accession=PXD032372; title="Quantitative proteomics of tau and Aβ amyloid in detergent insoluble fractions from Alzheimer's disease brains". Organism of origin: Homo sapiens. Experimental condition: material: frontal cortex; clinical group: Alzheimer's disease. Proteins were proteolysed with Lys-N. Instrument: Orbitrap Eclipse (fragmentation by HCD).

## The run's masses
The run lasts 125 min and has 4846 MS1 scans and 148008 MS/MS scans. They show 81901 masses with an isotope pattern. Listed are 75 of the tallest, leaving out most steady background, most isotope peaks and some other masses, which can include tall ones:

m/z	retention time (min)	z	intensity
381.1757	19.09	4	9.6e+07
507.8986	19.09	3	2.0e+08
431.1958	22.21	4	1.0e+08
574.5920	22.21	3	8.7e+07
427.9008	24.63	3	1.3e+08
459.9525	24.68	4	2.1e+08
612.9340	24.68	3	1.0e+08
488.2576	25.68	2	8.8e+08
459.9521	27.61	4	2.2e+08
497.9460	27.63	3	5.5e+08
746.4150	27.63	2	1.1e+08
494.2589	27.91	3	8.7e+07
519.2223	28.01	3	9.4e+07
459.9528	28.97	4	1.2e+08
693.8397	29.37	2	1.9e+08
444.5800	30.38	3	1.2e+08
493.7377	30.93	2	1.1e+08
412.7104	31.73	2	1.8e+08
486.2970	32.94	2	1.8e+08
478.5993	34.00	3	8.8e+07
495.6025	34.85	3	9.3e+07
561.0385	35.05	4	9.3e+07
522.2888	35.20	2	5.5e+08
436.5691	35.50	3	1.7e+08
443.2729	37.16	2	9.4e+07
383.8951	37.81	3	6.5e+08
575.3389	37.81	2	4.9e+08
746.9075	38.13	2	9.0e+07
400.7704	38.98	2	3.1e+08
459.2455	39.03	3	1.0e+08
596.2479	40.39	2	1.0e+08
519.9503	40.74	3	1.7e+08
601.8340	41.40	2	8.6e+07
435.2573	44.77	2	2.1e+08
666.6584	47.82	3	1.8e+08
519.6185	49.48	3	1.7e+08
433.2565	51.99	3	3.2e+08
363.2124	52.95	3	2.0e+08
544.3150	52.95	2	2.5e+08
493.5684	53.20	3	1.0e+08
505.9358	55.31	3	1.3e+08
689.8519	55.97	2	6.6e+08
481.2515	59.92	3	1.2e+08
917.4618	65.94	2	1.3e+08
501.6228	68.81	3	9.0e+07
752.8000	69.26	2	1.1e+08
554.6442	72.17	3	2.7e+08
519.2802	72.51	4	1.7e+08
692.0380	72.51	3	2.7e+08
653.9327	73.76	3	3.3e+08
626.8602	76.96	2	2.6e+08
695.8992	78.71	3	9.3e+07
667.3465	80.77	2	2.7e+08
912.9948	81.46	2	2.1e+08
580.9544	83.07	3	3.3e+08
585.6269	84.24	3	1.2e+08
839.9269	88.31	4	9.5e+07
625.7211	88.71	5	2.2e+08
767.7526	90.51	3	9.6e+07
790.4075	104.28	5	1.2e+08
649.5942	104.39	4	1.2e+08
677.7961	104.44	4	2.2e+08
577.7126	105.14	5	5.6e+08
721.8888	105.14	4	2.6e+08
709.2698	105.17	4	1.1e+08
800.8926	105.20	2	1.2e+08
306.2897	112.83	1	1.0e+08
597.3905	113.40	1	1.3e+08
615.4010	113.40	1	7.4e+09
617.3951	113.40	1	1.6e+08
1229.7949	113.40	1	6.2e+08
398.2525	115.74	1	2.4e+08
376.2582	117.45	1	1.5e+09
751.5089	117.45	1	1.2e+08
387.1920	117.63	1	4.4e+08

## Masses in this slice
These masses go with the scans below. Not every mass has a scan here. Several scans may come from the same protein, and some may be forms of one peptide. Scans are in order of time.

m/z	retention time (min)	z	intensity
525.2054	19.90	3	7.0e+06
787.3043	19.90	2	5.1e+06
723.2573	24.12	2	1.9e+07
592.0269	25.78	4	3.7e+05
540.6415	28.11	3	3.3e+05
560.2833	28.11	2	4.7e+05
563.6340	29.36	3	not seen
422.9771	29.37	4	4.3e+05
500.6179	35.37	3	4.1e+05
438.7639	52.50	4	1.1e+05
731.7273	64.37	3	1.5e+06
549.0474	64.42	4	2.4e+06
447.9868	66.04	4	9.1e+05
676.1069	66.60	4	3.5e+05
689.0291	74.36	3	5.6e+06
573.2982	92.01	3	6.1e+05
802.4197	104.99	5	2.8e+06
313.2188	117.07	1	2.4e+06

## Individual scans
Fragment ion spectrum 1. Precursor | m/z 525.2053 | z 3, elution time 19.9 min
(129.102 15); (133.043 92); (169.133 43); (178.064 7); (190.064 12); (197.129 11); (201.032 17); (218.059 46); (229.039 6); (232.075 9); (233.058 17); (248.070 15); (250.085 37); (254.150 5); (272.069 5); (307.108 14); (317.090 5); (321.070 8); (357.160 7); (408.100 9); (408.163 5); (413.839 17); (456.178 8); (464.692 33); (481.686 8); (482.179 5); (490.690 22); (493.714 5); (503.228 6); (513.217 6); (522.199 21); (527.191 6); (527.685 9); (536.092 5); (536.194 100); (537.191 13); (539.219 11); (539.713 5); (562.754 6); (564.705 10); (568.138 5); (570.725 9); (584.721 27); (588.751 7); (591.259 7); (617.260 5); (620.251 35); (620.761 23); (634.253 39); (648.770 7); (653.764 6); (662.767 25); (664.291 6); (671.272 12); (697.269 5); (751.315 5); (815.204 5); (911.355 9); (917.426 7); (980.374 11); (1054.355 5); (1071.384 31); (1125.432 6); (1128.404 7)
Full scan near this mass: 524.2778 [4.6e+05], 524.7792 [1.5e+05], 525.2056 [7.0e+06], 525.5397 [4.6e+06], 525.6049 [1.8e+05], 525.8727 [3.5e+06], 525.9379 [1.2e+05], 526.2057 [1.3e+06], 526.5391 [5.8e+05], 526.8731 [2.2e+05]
Peaks accounted for: 250.085 y2, 307.108 y3, 503.228 y5, 129.102 b2 2+, 664.291 b5, 751.315 b6, 911.355 b7, 456.178 b7 2+, 1071.384 b8, 536.194 b8 2+, 584.721 b9 2+, 634.253 b10 2+, 662.767 b11 2+, 232.075 y2-H2O, 1054.355 b8-NH3, 527.191 b8-H2O 2+, 527.685 b8-NH3 2+, 653.764 b11-H2O 2+, 254.150 int PVG, 357.160 int C[+57.0215]PV, 408.100 int SC[+57.0215]C[+57.0215], 133.043 immonium C(cam)
Candidate: KKSC[+57.0215]C[+57.0215]SC[+57.0215]C[+57.0215]PVGC[+57.0215]A
Assignment confidence: very strong, 99%
Protein: Metallothionein-2 (MT2A, P02795) (or a close relative)

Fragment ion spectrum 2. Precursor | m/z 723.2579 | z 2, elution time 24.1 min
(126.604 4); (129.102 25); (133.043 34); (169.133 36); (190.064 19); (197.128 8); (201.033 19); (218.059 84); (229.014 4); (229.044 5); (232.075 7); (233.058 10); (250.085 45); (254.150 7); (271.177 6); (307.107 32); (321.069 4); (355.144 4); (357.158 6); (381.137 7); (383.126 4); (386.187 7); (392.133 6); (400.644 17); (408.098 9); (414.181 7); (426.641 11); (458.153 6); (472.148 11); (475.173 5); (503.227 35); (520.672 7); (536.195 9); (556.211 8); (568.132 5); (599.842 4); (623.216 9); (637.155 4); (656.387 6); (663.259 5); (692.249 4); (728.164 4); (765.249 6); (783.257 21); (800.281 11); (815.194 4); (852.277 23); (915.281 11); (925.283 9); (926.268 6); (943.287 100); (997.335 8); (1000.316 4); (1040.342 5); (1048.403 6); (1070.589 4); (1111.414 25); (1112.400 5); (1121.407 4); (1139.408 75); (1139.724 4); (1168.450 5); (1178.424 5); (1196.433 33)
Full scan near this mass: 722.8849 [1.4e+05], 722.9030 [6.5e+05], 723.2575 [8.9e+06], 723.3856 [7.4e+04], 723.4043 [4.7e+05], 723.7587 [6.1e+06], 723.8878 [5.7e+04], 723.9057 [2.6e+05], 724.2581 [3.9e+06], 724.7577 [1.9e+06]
Against scan 1, the neutral mass is about 128.09 Da lighter. Recurring here: scan 1's y2, y3 and y5. Shifted by that mass, divided by the ion's charge: that scan's b5 to 536.195 (b4 here), b7 to 783.257 (b6 here), b7 2+ to 392.133 (b6 2+ here), b8 to 943.287 (b7 here), b8 2+ to 472.148 (b7 2+ here).
Peaks accounted for: 250.085 y2, 307.107 y3, 503.227 y5, 663.259 y6, 536.195 b4, 783.257 b6, 392.133 b6 2+, 943.287 b7, 472.148 b7 2+, 1040.342 b8, 520.672 b8 2+, 1139.408 b9, 1196.433 b10, 232.075 y2-H2O, 765.249 b6-H2O, 383.126 b6-H2O 2+, 925.283 b7-H2O, 926.268 b7-NH3, 1121.407 b9-H2O, 1178.424 b10-H2O, 1111.414 a9, 169.133 int PV-CO, 190.064 int GC[+57.0215]-CO, 197.128 int PV, 218.059 int GC[+57.0215], 254.150 int PVG, 321.069 int C[+57.0215]C[+57.0215], 357.158 int C[+57.0215]PV, 408.098 int SC[+57.0215]C[+57.0215], 414.181 int C[+57.0215]PVG, 568.132 int C[+57.0215]C[+57.0215]SC[+57.0215], 133.043 immonium C(cam)
Candidate: KSC[+57.0215]C[+57.0215]SC[+57.0215]C[+57.0215]PVGC[+57.0215]A
Assignment confidence: very strong, 99%
Protein: Metallothionein-2 (MT2A, P02795) (or a close relative)

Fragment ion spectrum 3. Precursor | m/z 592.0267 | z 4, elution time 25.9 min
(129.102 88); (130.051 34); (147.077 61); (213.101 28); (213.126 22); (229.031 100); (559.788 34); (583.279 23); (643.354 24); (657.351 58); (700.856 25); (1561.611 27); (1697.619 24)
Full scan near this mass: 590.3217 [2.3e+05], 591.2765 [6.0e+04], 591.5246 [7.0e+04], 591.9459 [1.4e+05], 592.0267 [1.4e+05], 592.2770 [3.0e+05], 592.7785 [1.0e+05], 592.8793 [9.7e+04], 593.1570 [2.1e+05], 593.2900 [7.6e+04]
Peaks accounted for: 147.077 y1, 129.102 b2 2+, 657.351 b11 2+, 700.856 b12 2+, 130.051 y1-NH3
Candidate: KKLEKEEEEGISQESSEEEQ
Assignment confidence: weak, 60%
Protein: High mobility group protein HMG-I/HMG-Y (HMGA1, P17096), if the peptide is right

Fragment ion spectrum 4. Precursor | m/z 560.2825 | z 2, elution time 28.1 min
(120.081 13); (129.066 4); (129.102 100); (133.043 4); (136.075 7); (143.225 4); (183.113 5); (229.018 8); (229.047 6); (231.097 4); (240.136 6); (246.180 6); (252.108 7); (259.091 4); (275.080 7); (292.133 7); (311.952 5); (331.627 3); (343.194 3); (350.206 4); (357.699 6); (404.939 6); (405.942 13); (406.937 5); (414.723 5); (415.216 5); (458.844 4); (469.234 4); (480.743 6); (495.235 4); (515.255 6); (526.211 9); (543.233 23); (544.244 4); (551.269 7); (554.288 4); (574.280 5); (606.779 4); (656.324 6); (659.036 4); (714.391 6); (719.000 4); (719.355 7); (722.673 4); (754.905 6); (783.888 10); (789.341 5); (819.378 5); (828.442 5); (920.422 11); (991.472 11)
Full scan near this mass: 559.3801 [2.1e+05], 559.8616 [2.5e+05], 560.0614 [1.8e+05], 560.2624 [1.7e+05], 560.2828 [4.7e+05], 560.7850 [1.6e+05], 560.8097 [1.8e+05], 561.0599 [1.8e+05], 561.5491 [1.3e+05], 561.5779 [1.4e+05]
Peaks accounted for: 292.133 y2, 543.233 y4, 656.324 y5, 819.378 y6, 920.422 y7, 991.472 y8, 714.391 b6, 357.699 b6 2+, 828.442 b7, 414.723 b7 2+, 526.211 y4-NH3, 183.113 b2-NH3, 551.269 precursor-H2O 2+, 133.043 immonium C(cam), 136.075 immonium Y
Candidate: KATYIHNC[+57.0215]L
Assignment confidence: very strong, 99%
Protein: Vacuolar protein sorting-associated protein VTA1 homolog (VTA1, Q9NP79)

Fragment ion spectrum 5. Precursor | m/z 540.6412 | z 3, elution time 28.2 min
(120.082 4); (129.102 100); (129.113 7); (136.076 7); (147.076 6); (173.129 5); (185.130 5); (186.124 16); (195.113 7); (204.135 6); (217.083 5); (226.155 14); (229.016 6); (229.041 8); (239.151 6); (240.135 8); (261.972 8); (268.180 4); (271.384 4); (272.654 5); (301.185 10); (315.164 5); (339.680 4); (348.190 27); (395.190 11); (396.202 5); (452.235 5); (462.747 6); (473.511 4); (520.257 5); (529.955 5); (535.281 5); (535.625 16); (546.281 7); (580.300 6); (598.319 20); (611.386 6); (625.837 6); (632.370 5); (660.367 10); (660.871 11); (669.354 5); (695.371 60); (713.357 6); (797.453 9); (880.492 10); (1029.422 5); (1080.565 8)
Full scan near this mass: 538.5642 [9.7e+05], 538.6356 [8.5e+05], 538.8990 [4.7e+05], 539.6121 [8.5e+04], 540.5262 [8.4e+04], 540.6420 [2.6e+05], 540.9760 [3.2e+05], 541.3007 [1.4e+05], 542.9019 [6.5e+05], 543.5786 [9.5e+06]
Peaks accounted for: 204.135 y2, 301.185 y3, 598.319 y6, 695.371 y7, 348.190 y7 2+, 880.492 y9, 1080.565 y11, 625.837 y13 2+, 611.386 b6, 797.453 b8, 660.367 b13 2+, 186.124 y2-H2O, 580.300 y6-H2O, 339.680 y7-NH3 2+, 239.151 b2-H2O, 240.135 b2-NH3, 315.164 int EGK, 395.190 int PPEA, 660.871 b13 2+ iso1
Candidate: KQLAVAEGKPPEAPKG
Assignment confidence: very strong, 99%
Protein: Methionine--tRNA ligase, cytoplasmic (MARS1, P56192)

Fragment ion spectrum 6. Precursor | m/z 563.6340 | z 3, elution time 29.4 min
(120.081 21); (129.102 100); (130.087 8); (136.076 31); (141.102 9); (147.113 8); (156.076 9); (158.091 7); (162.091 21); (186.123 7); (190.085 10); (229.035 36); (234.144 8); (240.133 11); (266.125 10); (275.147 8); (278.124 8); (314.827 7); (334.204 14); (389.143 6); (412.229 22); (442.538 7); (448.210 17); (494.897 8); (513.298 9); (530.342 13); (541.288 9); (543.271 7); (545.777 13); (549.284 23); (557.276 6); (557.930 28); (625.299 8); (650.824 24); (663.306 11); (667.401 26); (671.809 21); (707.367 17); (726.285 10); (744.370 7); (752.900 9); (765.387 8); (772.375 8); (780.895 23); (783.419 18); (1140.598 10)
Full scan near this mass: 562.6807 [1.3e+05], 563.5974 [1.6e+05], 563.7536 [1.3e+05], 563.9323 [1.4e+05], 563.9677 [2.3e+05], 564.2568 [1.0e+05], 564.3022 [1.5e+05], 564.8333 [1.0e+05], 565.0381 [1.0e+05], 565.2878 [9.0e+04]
Peaks accounted for: 147.113 y1, 530.342 y4, 667.401 y5, 334.204 y5 2+, 513.298 y9 2+, 1140.598 y10, 650.824 y11 2+, 707.367 y12 2+, 780.895 y13 2+, 549.284 b4, 275.147 b4 2+, 129.102 y1-H2O, 130.087 y1-NH3, 772.375 y13-NH3 2+, 186.123 b3-H2O 2+, 120.081 immonium F
Candidate: KFIC[+57.0215]DASSLHQVRK
Assignment confidence: very strong, 99%
Protein: Translational activator of cytochrome c oxidase 1 (TACO1, Q9BSH4)

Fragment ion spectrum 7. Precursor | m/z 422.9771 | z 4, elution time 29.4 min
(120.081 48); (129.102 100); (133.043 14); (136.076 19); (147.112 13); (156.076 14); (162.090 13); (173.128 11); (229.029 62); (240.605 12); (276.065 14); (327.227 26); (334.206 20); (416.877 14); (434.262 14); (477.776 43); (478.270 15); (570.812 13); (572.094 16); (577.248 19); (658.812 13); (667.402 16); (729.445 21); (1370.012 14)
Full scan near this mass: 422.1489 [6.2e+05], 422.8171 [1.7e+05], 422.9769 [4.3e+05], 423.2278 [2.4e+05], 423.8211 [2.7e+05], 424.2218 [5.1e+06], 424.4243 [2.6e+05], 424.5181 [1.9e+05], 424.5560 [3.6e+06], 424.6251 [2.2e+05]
The same neutral mass as scan 6, at another charge and at about the same time. The peaks in common include scan 6's y1, y5 and y5 2+.
Peaks accounted for: 147.112 y1, 667.402 y5, 334.206 y5 2+, 434.262 y7 2+, 477.776 y8 2+, 570.812 y10 2+, 129.102 y1-H2O, 120.081 immonium F, 133.043 immonium C(cam)
Candidate: KFIC[+57.0215]DASSLHQVRK
Assignment confidence: strong, 90%
Protein: Translational activator of cytochrome c oxidase 1 (TACO1, Q9BSH4)

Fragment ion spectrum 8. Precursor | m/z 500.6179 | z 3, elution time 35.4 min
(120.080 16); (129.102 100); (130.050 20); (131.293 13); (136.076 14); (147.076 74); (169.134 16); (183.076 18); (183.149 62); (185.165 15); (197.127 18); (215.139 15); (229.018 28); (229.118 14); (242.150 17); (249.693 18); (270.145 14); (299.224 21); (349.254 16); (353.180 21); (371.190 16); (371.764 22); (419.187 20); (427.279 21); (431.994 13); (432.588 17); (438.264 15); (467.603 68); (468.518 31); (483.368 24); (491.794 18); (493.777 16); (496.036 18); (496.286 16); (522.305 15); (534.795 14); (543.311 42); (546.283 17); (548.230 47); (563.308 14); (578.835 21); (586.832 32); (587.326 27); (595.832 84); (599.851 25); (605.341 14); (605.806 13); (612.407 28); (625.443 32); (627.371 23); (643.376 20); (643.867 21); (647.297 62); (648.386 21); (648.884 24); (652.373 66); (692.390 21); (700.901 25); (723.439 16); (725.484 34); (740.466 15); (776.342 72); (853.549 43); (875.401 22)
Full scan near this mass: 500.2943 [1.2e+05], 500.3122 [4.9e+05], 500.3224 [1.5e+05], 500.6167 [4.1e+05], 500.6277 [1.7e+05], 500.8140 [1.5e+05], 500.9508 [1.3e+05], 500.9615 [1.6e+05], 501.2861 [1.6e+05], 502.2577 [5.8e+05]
Peaks accounted for: 419.187 y3, 548.230 y4, 647.297 y5, 776.342 y6, 875.401 y7, 129.102 b2 2+, 625.443 b6, 853.549 b8, 427.279 b8 2+, 130.050 y1-H2O
Candidate: KKGVIVVEVEDRE
Assignment confidence: very strong, 99%
Protein: Translational activator of cytochrome c oxidase 1 (TACO1, Q9BSH4)

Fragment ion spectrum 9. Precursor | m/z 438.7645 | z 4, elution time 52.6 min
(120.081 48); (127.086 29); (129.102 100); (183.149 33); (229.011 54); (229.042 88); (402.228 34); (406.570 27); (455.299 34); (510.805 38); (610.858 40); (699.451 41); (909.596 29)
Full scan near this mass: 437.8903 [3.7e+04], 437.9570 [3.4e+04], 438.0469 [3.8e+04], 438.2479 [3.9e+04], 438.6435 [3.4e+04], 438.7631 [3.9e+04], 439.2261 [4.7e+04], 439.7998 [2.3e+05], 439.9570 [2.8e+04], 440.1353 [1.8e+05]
Peaks accounted for: 699.451 y6, 909.596 y8, 455.299 y8 2+, 402.228 b4, 129.102 y1-H2O, 510.805 y9-H2O 2+, 610.858 y11-NH3 2+
Candidate: KVSSLQAEPLPRLSVK
Assignment confidence: weak, 60%
Protein: Rab3 GTPase-activating protein non-catalytic subunit (RAB3GAP2, Q9H2M9), if the peptide is right

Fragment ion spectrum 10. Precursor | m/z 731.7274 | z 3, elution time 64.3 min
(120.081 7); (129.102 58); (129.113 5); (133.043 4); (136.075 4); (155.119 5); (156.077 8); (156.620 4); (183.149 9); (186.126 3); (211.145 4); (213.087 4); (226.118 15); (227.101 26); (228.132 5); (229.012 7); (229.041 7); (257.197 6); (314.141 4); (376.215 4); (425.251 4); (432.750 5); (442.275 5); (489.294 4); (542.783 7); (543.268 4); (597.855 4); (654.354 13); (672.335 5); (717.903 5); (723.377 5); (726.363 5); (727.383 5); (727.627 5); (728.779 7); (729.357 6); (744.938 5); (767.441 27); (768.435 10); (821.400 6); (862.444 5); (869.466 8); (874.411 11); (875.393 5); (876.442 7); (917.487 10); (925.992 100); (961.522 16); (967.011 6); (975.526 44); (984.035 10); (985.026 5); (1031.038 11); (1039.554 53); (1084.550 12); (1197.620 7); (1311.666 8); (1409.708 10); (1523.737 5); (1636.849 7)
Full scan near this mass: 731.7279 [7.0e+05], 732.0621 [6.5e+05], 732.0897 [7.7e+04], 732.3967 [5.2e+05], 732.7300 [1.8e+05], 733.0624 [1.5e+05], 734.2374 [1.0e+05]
Peaks accounted for: 257.197 b2, 129.102 b2 2+, 442.275 b4, 654.354 b6, 767.441 b7, 432.750 b8 2+, 489.294 b9 2+, 925.992 b16 2+, 975.526 b17 2+, 1039.554 b18 2+, 226.118 y2-H2O, 227.101 y2-NH3, 1311.666 y11-H2O, 1409.708 y12-NH3, 425.251 b4-NH3, 967.011 b17-NH3 2+, 1031.038 b18-NH3 2+, 183.149 int LP-CO, 211.145 int LP, 213.087 int PD, 228.132 int VQ, 129.113 immonium R, 133.043 immonium C(cam)
Candidate: KKANPDLPILIREC[+57.0215]SDVQP
Assignment confidence: very strong, 99%
Protein: NADH dehydrogenase [ubiquinone] 1 alpha subcomplex subunit 2 (NDUFA2, O43678)

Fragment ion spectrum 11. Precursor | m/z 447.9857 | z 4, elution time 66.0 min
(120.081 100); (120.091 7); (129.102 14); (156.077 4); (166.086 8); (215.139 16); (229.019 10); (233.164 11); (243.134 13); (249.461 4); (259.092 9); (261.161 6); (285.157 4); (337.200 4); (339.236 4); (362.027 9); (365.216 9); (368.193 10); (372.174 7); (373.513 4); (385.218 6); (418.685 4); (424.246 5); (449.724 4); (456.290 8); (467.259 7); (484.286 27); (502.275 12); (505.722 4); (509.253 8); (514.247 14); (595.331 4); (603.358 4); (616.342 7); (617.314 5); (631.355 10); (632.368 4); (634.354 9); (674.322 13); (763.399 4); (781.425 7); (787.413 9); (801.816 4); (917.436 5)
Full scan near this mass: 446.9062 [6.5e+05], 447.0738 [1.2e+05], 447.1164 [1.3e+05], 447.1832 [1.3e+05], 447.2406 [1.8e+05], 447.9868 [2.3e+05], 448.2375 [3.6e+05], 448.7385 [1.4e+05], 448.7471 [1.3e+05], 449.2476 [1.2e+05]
Peaks accounted for: -
Candidate: no confident match

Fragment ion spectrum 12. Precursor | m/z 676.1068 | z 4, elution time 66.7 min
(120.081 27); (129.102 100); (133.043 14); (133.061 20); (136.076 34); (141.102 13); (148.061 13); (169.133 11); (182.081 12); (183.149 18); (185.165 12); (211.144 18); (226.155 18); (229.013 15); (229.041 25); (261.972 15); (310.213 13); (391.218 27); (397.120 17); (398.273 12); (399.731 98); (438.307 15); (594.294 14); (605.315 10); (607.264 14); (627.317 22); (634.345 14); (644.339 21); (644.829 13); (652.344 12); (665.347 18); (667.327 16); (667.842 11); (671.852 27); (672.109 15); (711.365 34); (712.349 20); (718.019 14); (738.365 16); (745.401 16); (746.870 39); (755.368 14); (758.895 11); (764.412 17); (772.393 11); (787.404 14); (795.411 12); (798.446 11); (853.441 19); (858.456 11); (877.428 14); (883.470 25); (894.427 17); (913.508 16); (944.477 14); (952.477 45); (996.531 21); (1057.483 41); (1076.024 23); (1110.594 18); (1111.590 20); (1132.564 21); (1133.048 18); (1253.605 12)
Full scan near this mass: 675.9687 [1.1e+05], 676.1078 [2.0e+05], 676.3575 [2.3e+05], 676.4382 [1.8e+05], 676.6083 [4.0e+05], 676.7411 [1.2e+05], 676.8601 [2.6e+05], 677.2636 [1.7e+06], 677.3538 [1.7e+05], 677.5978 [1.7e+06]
Peaks accounted for: 133.061 y1, 798.446 y7, 399.731 y7 2+, 711.365 y12 2+, 746.870 y13 2+, 853.441 y15 2+, 1076.024 y19 2+, 1132.564 y20 2+, 755.368 y20 3+, 858.456 y23 3+, 226.155 b2, 438.307 b4, 883.470 b8, 1110.594 b10, 952.477 b17 2+, 795.411 b21 3+, 391.218 y7-NH3 2+, 738.365 y13-NH3 2+, 787.404 y14-H2O 2+, 211.144 b4-NH3 2+, 671.852 precursor-NH3 4+, 310.213 int PLV, 133.043 immonium C(cam), 1111.590 b10 iso1
Candidate: KPLVLC[+57.0215]GDLNVAHEEIDLRNPKGN
Assignment confidence: very strong, 99%
Protein: DNA repair nuclease/redox regulator APEX1 (APEX1, P27695)

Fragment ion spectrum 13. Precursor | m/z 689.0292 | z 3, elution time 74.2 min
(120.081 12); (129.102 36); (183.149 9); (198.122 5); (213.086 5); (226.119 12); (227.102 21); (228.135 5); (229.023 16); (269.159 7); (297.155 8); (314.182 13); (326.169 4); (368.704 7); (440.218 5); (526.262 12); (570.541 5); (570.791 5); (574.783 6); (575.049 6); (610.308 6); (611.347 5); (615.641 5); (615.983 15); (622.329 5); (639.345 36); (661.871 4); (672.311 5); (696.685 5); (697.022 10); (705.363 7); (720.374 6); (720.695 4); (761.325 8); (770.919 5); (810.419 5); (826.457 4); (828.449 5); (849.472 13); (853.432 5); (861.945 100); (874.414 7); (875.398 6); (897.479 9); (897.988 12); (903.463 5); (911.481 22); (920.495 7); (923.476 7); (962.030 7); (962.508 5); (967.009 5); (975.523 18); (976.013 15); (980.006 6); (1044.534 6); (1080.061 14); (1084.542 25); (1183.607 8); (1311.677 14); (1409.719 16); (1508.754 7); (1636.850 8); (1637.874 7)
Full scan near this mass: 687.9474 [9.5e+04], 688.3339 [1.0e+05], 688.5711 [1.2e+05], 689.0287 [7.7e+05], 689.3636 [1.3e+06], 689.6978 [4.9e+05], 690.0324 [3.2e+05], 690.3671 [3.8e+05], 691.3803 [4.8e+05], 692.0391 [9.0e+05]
Against scan 10, the neutral mass is about 128.09 Da lighter. Moved by the same mass, divided by the ion's charge: that scan's b4 to 314.182 (b3 here), b6 to 526.262 (b5 here), b7 to 639.345 (b6 here), b8 2+ to 368.704 (b7 2+ here), b16 2+ to 861.945 (b15 2+ here).
Peaks accounted for: 314.182 b3, 526.262 b5, 639.345 b6, 368.704 b7 2+, 861.945 b15 2+, 911.481 b16 2+, 226.119 y2-H2O, 227.102 y2-NH3, 326.169 y3-NH3, 440.218 y4-H2O, 1311.677 y11-H2O, 1409.719 y12-NH3, 705.363 y12-NH3 2+, 1636.850 y14-H2O, 297.155 b3-NH3, 853.432 b15-NH3 2+, 611.347 a6, 213.086 int PD, 228.135 int VQ
Candidate: KANPDLPILIREC[+57.0215]SDVQP
Assignment confidence: strong, 90%
Protein: NADH dehydrogenase [ubiquinone] 1 alpha subcomplex subunit 2 (NDUFA2, O43678)

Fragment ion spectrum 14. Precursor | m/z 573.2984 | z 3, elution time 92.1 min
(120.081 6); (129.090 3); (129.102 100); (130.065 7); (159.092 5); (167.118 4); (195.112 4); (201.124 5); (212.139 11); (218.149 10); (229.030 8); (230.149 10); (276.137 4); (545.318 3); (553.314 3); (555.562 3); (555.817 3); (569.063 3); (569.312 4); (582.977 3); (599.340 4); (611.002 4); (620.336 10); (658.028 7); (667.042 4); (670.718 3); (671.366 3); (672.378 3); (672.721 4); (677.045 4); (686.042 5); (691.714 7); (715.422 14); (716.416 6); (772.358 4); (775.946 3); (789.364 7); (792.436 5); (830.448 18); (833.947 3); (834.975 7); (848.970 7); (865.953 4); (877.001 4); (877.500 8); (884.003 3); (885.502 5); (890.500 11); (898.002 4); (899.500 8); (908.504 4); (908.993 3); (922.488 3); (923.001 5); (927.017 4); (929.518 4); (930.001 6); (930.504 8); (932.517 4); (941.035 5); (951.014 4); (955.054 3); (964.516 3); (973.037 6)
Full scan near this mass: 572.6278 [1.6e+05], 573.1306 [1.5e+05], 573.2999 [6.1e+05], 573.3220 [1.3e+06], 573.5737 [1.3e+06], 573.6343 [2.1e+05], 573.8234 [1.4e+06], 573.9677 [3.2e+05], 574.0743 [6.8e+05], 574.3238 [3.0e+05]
Peaks accounted for: 545.318 y4, 715.422 y6, 830.448 y7, 929.518 y8, 789.364 b6, 159.092 immonium W
Candidate: KIC[+57.0215]SWNVDGLRAWI
Assignment confidence: strong, 90%
Protein: DNA repair nuclease/redox regulator APEX1 (APEX1, P27695)

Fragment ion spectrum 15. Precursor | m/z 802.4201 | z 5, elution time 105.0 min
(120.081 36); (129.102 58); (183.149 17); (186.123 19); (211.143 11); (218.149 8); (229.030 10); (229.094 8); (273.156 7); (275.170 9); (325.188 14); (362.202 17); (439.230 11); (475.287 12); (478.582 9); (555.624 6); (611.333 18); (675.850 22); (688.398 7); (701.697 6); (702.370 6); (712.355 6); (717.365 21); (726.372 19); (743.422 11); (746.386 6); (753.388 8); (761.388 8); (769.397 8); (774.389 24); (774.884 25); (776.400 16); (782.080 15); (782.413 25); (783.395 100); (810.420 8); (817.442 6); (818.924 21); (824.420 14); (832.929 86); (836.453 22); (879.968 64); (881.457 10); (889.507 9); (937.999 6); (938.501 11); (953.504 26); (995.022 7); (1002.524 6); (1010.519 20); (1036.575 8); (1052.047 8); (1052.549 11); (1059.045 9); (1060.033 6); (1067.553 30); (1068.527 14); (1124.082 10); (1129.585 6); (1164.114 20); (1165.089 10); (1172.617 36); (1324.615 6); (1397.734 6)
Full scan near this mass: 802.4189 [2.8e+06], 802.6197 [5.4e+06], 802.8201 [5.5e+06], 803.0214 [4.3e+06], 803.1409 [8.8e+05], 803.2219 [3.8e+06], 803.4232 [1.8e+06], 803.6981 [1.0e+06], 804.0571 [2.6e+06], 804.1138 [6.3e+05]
Peaks accounted for: 218.149 y2, 275.170 y3, 362.202 y4, 475.287 y5, 688.398 y7, 817.442 y8, 743.422 y14 2+, 836.453 y16 2+, 879.968 y17 2+, 953.504 y18 2+, 1010.519 y19 2+, 1067.553 y20 2+, 1124.082 y21 2+, 1172.617 y22 2+, 782.080 y22 3+, 889.507 b7, 1036.575 b8, 611.333 b10 2+, 675.850 b11 2+, 726.372 b12 2+, 783.395 b13 2+, 832.929 b14 2+, 555.624 b14 3+, 881.457 b15 2+, 937.999 b16 2+, 995.022 b17 2+, 1052.047 b18 2+, 701.697 b18 3+, 1059.045 y20-NH3 2+, 1164.114 y22-NH3 2+, 717.365 b12-H2O 2+, 774.389 b13-H2O 2+, 774.884 b13-NH3 2+, 824.420 b14-NH3 2+, 183.149 int PL-CO, 186.123 int GK, 211.143 int PL, 229.094 int NN, 273.156 int SGK, 325.188 int PLN, 439.230 int PLNN, 120.081 immonium F, 782.413 y22 3+ iso1, 938.501 b16 2+ iso1, 1052.549 b18 2+ iso1
Candidate: KLWARYAFGQETNVPLNNFSADQVTRALENVLSGKA
Assignment confidence: very strong, 99%
Protein: NADH dehydrogenase [ubiquinone] 1 alpha subcomplex subunit 2 (NDUFA2, O43678)

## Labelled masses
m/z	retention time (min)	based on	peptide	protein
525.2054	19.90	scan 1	KKSC[+57.0215]C[+57.0215]SC[+57.0215]C[+57.0215]PVGC[+57.0215]A	MT2A (or a close relative)
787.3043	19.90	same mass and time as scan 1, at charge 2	KKSC[+57.0215]C[+57.0215]SC[+57.0215]C[+57.0215]PVGC[+57.0215]A	MT2A (or a close relative)
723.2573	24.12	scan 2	KSC[+57.0215]C[+57.0215]SC[+57.0215]C[+57.0215]PVGC[+57.0215]A	MT2A (or a close relative)
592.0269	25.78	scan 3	KKLEKEEEEGISQESSEEEQ (uncertain)	HMGA1, if the peptide is right
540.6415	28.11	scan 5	KQLAVAEGKPPEAPKG	MARS1
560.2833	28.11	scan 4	KATYIHNC[+57.0215]L	VTA1
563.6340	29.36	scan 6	KFIC[+57.0215]DASSLHQVRK	TACO1
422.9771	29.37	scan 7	KFIC[+57.0215]DASSLHQVRK	TACO1
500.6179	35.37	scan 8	KKGVIVVEVEDRE	TACO1
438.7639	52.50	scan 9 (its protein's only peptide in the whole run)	KVSSLQAEPLPRLSVK (uncertain)	RAB3GAP2, if the peptide is right (rests on one peptide)
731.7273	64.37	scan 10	KKANPDLPILIREC[+57.0215]SDVQP	NDUFA2
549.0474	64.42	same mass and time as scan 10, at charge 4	KKANPDLPILIREC[+57.0215]SDVQP	NDUFA2
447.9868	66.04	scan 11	unassigned	-
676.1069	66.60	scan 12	KPLVLC[+57.0215]GDLNVAHEEIDLRNPKGN	APEX1
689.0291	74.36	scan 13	KANPDLPILIREC[+57.0215]SDVQP	NDUFA2
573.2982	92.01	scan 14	KIC[+57.0215]SWNVDGLRAWI	APEX1
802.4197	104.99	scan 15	KLWARYAFGQETNVPLNNFSADQVTRALENVLSGKA	NDUFA2
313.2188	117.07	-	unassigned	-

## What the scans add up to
- Scans 1 and 2: 2 peptides of Metallothionein-2 (MT2A, P02795). These scans cover residues 30-42 of its 61 residues. Each could also come from a close relative.
- Scans 6, 7 and 8: 2 peptides of Translational activator of cytochrome c oxidase 1 (TACO1, Q9BSH4). These scans cover residues 185-197 and 231-244 of its 297 residues.
- Scans 10, 13 and 15: 3 peptides of NADH dehydrogenase [ubiquinone] 1 alpha subcomplex subunit 2 (NDUFA2, O43678). These scans cover residues 45-99 of its 99 residues.
- Scans 12 and 14: 2 peptides of DNA repair nuclease/redox regulator APEX1 (APEX1, P27695). These scans cover residues 63-76 and 203-226 of its 318 residues.